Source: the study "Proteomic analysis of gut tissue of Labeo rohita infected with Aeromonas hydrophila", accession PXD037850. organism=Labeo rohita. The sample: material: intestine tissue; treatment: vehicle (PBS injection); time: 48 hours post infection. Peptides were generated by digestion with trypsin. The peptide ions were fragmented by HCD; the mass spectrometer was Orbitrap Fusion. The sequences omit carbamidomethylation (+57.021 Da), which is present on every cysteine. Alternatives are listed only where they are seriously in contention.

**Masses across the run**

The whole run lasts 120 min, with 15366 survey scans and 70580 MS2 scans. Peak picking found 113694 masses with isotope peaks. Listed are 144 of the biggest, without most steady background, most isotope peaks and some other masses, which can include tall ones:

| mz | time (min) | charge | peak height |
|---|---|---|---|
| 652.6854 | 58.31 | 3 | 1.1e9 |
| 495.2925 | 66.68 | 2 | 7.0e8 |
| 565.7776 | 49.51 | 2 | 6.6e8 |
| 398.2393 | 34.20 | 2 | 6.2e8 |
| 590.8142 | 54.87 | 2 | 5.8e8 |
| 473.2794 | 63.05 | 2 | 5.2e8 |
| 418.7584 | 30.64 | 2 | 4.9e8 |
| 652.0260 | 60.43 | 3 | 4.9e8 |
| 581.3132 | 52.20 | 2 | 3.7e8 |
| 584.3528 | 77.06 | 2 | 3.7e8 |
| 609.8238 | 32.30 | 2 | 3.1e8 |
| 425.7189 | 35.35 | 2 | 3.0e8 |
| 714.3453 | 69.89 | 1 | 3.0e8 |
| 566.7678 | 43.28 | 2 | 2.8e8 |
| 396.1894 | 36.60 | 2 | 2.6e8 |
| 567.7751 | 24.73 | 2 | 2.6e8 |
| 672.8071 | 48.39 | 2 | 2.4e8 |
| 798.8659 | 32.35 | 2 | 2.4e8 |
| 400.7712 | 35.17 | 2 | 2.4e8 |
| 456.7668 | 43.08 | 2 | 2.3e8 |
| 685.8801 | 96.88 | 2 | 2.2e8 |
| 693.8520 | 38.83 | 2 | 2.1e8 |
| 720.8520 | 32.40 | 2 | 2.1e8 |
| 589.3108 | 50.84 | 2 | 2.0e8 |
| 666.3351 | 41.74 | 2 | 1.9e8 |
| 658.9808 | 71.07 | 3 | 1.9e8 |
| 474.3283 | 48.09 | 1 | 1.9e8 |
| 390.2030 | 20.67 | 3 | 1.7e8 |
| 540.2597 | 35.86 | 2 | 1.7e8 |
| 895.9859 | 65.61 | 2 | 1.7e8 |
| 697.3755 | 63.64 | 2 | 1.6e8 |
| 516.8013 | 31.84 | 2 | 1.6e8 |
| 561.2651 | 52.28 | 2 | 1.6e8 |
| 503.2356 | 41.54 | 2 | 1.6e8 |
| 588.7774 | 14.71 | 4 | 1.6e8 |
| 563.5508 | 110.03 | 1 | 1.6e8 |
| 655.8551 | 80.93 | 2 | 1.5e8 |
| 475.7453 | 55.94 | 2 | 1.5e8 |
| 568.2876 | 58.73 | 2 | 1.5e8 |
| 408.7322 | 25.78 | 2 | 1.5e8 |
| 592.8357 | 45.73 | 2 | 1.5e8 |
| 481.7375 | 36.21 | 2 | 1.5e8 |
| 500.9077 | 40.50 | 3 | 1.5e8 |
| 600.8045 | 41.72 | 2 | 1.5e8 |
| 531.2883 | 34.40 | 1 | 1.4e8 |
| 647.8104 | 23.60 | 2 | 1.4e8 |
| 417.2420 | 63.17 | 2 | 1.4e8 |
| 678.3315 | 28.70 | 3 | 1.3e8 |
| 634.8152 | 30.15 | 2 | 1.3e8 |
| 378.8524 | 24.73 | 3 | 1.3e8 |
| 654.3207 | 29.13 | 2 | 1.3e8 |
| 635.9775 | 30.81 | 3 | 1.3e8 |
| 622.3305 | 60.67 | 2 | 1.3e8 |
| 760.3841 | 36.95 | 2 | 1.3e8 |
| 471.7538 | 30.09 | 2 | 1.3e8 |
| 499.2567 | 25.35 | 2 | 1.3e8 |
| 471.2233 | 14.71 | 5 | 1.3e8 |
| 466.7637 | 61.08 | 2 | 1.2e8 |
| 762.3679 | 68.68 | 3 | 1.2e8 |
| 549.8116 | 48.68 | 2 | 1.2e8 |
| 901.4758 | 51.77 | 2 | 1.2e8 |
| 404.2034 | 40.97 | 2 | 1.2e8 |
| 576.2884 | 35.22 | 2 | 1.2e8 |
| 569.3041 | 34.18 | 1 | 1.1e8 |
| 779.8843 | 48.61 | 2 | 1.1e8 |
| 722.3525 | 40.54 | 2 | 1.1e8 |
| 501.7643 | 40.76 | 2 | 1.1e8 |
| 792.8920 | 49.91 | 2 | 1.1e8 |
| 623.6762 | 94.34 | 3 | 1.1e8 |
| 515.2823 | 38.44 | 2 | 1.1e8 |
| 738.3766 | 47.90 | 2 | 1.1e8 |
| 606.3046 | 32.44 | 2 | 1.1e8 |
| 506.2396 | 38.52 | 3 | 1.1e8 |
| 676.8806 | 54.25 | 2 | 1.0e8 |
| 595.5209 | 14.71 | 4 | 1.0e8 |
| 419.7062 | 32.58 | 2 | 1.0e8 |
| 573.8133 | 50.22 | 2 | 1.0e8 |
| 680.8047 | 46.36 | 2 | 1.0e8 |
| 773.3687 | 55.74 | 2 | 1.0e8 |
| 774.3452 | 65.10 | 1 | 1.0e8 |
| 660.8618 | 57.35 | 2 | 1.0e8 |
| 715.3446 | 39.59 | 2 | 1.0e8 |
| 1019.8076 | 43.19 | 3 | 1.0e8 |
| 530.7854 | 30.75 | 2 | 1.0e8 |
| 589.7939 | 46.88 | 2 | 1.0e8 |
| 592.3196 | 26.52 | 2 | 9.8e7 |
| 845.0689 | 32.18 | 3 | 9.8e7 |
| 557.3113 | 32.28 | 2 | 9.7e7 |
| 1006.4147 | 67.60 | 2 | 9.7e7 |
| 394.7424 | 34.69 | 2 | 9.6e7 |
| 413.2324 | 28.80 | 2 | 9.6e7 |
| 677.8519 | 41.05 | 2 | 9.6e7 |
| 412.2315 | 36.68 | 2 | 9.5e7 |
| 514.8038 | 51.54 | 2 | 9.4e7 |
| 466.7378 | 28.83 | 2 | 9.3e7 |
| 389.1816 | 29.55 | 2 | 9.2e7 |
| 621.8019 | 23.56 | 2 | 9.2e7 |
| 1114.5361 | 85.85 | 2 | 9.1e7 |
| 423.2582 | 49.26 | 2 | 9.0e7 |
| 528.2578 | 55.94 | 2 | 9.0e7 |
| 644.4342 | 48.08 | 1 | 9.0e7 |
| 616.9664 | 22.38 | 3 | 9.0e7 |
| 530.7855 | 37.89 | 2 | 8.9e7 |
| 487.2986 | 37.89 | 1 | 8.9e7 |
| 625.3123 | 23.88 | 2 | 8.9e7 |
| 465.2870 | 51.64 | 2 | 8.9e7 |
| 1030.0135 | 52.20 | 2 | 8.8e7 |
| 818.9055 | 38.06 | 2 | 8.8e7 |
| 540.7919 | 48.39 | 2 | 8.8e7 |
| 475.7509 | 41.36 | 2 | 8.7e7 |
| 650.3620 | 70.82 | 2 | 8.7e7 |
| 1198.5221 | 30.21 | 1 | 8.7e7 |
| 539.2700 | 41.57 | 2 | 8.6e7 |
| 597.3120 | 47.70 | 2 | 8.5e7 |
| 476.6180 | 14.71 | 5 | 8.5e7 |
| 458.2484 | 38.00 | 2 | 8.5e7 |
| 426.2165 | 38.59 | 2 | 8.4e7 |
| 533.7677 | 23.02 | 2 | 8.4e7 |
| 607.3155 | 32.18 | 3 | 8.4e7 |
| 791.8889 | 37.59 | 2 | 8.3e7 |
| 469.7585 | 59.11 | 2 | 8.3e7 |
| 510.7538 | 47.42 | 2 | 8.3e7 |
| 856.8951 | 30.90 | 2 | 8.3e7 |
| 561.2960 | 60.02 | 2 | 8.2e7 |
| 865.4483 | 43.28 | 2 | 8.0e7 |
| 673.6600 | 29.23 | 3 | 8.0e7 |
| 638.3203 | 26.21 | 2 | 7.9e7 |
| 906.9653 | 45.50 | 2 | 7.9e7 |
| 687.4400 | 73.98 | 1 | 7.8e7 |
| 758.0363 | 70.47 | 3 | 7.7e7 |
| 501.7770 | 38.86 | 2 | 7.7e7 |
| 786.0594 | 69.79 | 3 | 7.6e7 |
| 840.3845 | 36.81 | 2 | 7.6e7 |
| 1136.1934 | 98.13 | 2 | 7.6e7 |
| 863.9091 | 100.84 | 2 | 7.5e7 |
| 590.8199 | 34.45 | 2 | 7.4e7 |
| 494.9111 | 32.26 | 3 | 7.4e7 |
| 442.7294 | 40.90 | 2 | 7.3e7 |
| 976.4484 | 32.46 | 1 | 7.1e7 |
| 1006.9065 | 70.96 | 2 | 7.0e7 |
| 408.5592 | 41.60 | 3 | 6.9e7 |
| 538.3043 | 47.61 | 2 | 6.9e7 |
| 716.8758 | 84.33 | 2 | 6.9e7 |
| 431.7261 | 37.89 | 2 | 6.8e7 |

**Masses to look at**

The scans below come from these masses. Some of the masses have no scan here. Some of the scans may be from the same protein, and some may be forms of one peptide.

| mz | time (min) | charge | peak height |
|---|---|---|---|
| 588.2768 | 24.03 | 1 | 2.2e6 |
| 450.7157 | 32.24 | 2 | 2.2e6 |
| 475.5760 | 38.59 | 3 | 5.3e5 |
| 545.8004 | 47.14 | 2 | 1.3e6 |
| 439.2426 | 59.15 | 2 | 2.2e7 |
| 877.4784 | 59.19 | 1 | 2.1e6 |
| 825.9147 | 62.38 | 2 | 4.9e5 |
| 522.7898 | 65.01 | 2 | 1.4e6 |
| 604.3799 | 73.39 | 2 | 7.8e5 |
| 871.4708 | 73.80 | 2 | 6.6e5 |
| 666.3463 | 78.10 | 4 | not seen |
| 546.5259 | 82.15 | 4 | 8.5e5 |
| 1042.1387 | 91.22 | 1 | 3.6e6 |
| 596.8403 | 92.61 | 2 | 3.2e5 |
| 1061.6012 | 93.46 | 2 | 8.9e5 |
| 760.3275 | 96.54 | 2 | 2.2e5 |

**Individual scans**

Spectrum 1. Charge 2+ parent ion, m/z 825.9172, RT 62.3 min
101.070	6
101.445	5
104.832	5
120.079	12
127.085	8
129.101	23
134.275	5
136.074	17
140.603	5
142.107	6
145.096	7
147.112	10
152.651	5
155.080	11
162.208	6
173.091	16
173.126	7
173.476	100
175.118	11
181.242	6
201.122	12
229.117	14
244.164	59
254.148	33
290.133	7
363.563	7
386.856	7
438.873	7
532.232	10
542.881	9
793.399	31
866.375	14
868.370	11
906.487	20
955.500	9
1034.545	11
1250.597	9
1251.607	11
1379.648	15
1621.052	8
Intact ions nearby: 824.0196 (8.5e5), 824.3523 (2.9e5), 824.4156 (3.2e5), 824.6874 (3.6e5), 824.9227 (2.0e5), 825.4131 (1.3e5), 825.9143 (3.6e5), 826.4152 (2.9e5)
Assignment: ATVEDTQIGEYSIPK
Reliability: confident, 99%
Source protein: Cytochrome P450 2J2-like protein (ROHU_022300, A0A498N6N7)
Assignments:
mz,ion
244.164,y2
254.148,b3-H2O
793.399,y7
129.101,y1-H2O
906.487,y8
136.074,imm. Y
173.091,b2
1379.648,y12
1034.545,y9
155.080,b2-H2O
147.112,y1
145.096,a2
101.070,imm. Q

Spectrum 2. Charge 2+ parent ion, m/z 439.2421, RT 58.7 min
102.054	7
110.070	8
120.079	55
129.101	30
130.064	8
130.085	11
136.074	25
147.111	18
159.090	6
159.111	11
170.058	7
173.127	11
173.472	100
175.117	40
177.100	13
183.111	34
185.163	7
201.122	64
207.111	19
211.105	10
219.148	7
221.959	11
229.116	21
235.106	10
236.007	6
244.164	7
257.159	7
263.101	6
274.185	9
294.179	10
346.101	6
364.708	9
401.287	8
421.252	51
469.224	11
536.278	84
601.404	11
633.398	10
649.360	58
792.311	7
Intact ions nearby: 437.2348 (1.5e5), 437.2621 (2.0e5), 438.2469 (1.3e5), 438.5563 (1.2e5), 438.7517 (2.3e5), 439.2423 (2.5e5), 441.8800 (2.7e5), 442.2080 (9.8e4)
Assignment: EVIDFVR
Reliability: fairly confident, 90%
Source protein: Cytochrome P450 2J2-like protein (ROHU_022300, A0A498N6N7)
Assignments:
mz,ion
536.278,y4
201.122,a2
649.360,y5
120.079,imm. F
421.252,y3
175.117,y1
229.116,b2
211.105,b2-H2O
235.106,int. DF-CO
274.185,y2
257.159,y2-NH3
102.054,a1
263.101,int. DF

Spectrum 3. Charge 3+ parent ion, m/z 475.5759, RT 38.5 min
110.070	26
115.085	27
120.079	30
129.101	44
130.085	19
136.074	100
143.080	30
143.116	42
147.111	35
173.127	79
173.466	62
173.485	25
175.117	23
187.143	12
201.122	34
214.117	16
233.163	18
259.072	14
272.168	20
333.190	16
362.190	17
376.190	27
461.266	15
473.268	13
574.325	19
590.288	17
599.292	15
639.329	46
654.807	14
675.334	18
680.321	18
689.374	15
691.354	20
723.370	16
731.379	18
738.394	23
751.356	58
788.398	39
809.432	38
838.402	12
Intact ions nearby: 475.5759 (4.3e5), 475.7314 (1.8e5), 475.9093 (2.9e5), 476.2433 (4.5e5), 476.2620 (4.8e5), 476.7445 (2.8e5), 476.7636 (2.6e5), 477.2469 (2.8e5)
Assignment: VQEEIDHVVGGSR
Reliability: fairly confident, 90%
Source protein: a variant or close relative of Cytochrome P450 2J2-like protein (ROHU_022300, A0A498N6N7)
Assignments:
mz,ion
376.190,y4
110.070,imm. H
175.117,y1
574.325,y6
590.288,y11-H2O 2+
599.292,b5
654.807,y12-NH3 2+

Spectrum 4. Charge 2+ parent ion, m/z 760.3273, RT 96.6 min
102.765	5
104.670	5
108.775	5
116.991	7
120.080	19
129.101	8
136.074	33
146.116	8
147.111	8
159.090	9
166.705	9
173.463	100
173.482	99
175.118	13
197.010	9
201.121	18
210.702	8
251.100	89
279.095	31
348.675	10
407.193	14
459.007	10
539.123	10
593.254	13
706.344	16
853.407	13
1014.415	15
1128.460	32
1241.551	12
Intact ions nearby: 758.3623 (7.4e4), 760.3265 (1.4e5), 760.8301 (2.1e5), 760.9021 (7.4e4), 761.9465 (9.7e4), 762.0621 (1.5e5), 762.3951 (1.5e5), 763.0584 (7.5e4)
Assignment: DYIDCFLGEMEK
Reliability: confident, 99%
Source protein: Cytochrome P450 2J2-like protein (ROHU_022300, A0A498N6N7)
Assignments:
mz,ion
251.100,a2
136.074,imm. Y
1128.460,y9
279.095,b2
120.080,imm. F
706.344,y6
407.193,y3
853.407,y7
593.254,y5
1241.551,y10
129.101,y1-H2O
147.111,y1

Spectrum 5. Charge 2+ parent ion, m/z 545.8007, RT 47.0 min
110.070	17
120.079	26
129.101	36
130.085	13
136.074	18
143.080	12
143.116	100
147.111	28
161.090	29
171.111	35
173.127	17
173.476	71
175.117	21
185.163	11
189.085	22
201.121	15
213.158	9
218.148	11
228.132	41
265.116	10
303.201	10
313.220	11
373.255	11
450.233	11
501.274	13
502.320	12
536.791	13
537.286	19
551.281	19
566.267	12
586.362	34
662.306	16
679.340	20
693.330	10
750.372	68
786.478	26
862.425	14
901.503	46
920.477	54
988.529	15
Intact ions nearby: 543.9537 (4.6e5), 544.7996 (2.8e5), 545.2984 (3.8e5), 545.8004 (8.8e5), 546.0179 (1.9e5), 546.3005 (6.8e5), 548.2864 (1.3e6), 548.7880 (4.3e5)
Assignment: GLGLAQTTMAK
Reliability: confident, 99%
Source protein: NADH-ubiquinone oxidoreductase chain 5 (ND5, V5XW03)
Assignments:
mz,ion
143.116,a2
750.372,y7
920.477,y9
228.132,b3
129.101,y1-H2O
171.111,b2
147.111,y1
679.340,y6
551.281,y5
537.286,precursor-NH3 2+
662.306,y6-NH3
201.121,y2-NH3
536.791,precursor-H2O 2+
130.085,y1-NH3
450.233,y4
218.148,y2

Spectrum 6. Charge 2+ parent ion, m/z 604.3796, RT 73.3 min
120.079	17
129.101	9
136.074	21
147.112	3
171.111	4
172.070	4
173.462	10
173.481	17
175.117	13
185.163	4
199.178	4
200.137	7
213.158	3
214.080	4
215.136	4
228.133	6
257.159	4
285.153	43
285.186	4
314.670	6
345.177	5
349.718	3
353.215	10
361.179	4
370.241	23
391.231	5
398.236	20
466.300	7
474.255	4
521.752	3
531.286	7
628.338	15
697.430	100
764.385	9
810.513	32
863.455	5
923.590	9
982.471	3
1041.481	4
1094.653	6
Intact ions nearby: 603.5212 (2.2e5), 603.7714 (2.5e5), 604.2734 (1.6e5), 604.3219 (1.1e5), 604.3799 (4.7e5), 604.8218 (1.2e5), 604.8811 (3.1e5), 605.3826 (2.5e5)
Assignment: IGNIIPINVVR
Reliability: confident, 99%
Source protein: Cytochrome P450 2J2-like protein (ROHU_022300, A0A498N6N7)
Assignments:
mz,ion
697.430,y6
285.153,b3
810.513,y7
370.241,a4
398.236,b4
175.117,y1
923.590,y8
200.137,int. NI-CO
1094.653,y10
228.133,int. NI
171.111,b2
172.070,int. GN
257.159,a3

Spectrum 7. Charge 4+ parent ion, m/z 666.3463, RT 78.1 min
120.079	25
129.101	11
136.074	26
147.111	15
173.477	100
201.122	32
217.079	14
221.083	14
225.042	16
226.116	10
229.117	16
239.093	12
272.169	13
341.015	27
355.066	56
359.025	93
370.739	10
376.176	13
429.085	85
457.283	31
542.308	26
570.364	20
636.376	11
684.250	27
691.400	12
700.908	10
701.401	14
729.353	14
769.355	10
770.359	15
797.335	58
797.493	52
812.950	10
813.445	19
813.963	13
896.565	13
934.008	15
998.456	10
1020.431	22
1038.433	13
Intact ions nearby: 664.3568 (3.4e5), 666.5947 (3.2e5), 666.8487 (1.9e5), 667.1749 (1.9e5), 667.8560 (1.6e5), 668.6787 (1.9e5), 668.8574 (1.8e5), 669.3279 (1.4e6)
Assignment: DTGASHDIPGSPQQFDLVGGILGKPR
Reliability: fairly confident, 90%
Source protein: E3 ubiquitin-ligase TRIM39-like protein (ROHU_004226, A0A498NPT8)
Assignments:
mz,ion
797.335,b8
797.493,y8
457.283,y4
684.250,b7
542.308,y15 3+
120.079,imm. F
1020.431,b11-H2O
570.364,y5
813.445,y15 2+ M+1
217.079,b2
729.353,int. PQQFDL
1038.433,b11
272.169,y2
896.565,y9
691.400,y13-H2O 2+
636.376,y12 2+
370.739,y7 2+
812.950,y15 2+

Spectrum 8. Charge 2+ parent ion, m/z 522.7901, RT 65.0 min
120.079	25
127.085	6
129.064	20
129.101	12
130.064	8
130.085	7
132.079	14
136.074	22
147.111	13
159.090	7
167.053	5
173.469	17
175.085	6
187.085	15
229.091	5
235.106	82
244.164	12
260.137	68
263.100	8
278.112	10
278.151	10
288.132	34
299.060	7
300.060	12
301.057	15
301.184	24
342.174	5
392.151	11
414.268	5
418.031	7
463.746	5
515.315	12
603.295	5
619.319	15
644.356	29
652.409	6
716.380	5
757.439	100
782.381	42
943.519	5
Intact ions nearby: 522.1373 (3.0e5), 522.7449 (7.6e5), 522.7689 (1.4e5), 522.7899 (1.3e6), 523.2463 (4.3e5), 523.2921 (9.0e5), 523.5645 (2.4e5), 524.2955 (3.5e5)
Assignment: TWLETIGPK
Reliability: confident, 99%
Source protein: NADH-ubiquinone oxidoreductase chain 5 (ND5, V5XW03)
Assignments:
mz,ion
757.439,y7
260.137,a2
288.132,b2
644.356,y6
301.184,y3
147.111,y1
244.164,y2
129.101,y1-H2O
515.315,y5
130.085,y1-NH3
159.090,imm. W
943.519,y8
463.746,y8-NH3 2+
414.268,y4

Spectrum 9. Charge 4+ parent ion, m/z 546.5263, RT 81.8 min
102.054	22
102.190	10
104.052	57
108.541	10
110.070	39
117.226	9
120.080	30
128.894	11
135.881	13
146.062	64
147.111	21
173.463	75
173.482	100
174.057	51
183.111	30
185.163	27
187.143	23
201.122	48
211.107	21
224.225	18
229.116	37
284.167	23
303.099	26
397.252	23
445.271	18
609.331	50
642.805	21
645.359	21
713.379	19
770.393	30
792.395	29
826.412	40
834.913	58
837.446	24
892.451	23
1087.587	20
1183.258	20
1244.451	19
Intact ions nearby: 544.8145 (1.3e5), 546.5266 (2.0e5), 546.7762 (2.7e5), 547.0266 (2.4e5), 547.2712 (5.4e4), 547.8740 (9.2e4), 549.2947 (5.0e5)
Assignment: (ac)-MEVIEDSHLHLEVPDLHK
Reliability: confident, 99%
Source protein: Polymerase I and transcript release factor-like protein (ROHU_036229, A0A498N817)
Assignments:
mz,ion
146.062,a1
834.913,y14 2+
104.052,imm. M
174.057,b1
609.331,y5
201.122,int. EV-CO
110.070,imm. H
229.116,int. EV
770.393,y13 2+
303.099,b2
837.446,y7
397.252,y3
284.167,y2
102.054,imm. E
211.107,int. EV-H2O
147.111,y1
1087.587,y9

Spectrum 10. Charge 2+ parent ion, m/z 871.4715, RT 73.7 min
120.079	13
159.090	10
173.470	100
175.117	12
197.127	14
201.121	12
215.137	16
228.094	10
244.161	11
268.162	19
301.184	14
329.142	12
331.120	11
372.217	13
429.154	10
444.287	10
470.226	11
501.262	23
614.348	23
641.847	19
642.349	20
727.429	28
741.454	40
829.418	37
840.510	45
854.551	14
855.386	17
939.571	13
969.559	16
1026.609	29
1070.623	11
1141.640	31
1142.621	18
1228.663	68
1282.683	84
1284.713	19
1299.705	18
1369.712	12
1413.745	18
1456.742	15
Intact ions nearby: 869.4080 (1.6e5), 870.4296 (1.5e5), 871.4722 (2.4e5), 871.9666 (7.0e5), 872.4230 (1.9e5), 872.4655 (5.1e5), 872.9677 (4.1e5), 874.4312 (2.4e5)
Assignment: ITASSPDTDLPTVVGLR
Reliability: confident, 99%
Source protein: a variant or close relative of Pyrroline-5-carboxylate reductase (ROHU_023125, A0A498MNH2)
Assignments:
mz,ion
1282.683,y12
741.454,y7
642.349,y12 2+ M+1
641.847,y12 2+
268.162,b3-H2O
215.137,b2
969.559,y9
1456.742,y14
197.127,b2-H2O
175.117,y1
1369.712,y13
444.287,y4
429.154,int. PDTD
Probably mixed in: LSENASDSVLLLEAGPK [z=2] - b2 201.121, y2 244.161, y3 301.184, y4 372.217, y5 501.262, y6 614.348, y7 727.429, y8 840.510, y9 939.571, y10 1026.609, y11 1141.640, y12 1228.663, y13 1299.705, y14 1413.745

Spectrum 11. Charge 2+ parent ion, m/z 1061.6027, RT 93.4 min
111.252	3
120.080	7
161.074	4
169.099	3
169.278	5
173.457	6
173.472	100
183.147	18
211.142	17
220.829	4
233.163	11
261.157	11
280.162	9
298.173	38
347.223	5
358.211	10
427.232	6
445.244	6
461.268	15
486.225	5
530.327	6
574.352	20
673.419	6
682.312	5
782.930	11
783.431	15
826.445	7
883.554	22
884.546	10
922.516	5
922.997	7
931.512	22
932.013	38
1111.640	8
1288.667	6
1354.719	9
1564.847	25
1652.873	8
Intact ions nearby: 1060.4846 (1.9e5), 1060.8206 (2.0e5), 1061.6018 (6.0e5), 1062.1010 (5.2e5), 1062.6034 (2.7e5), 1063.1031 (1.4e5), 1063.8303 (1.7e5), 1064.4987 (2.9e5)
Assignment: FLPLSPINENNPLVINSIK
Reliability: confident, 99%
Source protein: NADH-ubiquinone oxidoreductase chain 5 (ND5, V5XW03)
Assignments:
mz,ion
298.173,int. PLS
932.013,y17 2+ M+1
1564.847,y14
931.512,y17 2+
883.554,y8
574.352,y5
783.431,y14 2+ M+1
461.268,y4
782.930,y14 2+
261.157,b2
233.163,a2
358.211,b3
1354.719,y12
280.162,int. PLS-H2O
1111.640,y10
922.997,y17-NH3 2+
826.445,y15 2+
120.080,imm. F
673.419,y6
922.516,y17-H2O 2+
347.223,y3
682.312,int. PINENN

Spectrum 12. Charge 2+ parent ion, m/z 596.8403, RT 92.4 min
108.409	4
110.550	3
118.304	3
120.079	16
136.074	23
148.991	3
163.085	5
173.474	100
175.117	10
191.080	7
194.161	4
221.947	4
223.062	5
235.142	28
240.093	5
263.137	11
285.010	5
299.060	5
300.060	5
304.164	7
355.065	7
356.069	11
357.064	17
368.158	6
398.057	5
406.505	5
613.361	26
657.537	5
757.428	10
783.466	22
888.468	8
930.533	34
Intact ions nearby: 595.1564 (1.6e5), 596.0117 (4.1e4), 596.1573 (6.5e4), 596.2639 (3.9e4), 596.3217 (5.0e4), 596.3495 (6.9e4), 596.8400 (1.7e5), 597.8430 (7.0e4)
Assignment: VYFGLPLLDR
Reliability: leaning, 80%
Alternative assignments: something unlisted (doubtful, 20%)
Source protein: Trans-1,2-dihydrobenzene-1,2-diol dehydrogenase (H4Q32_013536, A0ABQ8LRR2), if the peptide is right
Assignments:
mz,ion
930.533,y8
235.142,a2
613.361,y5
136.074,imm. Y
783.466,y7
120.079,imm. F
263.137,b2
175.117,y1
368.158,int. YFG

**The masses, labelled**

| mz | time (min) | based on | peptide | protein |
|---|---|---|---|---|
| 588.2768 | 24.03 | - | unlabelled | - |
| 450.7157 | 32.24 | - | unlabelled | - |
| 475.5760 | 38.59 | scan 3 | VQEEIDHVVGGSR | a variant or close relative of Cytochrome P450 2J2-like protein (A0A498N6N7) |
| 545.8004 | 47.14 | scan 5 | GLGLAQTTMAK | ND5 |
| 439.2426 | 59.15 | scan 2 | EVIDFVR | Cytochrome P450 2J2-like protein (A0A498N6N7) |
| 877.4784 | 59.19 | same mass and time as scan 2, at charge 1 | EVIDFVR | Cytochrome P450 2J2-like protein (A0A498N6N7) |
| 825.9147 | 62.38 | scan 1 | ATVEDTQIGEYSIPK | Cytochrome P450 2J2-like protein (A0A498N6N7) |
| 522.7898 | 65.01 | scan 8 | TWLETIGPK | ND5 |
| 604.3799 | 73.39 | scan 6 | IGNIIPINVVR | Cytochrome P450 2J2-like protein (A0A498N6N7) |
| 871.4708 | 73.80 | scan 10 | ITASSPDTDLPTVVGLR | a variant or close relative of Pyrroline-5-carboxylate reductase (A0A498MNH2) |
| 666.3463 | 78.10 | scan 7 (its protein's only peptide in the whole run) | DTGASHDIPGSPQQFDLVGGILGKPR | E3 ubiquitin-ligase TRIM39-like protein (A0A498NPT8) (rests on one peptide) |
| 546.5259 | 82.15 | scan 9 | (ac)-MEVIEDSHLHLEVPDLHK | Polymerase I and transcript release factor-like protein (A0A498N817) |
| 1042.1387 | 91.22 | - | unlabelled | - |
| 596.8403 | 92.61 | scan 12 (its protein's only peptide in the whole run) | VYFGLPLLDR (uncertain) | Trans-1,2-dihydrobenzene-1,2-diol dehydrogenase (A0ABQ8LRR2), if the peptide is right (rests on one peptide) |
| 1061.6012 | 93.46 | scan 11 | FLPLSPINENNPLVINSIK | ND5 |
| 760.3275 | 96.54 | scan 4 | DYIDCFLGEMEK | Cytochrome P450 2J2-like protein (A0A498N6N7) |

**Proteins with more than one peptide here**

- Scans 1, 2, 3, 4 and 6: 5 peptides of Cytochrome P450 2J2-like protein (ROHU_022300, A0A498N6N7) or of its close relatives.
- Scans 5, 8 and 11: 3 peptides of NADH-ubiquinone oxidoreductase chain 5 (ND5, V5XW03). These scans cover residues 439-457 and 558-577 of its 607 residues.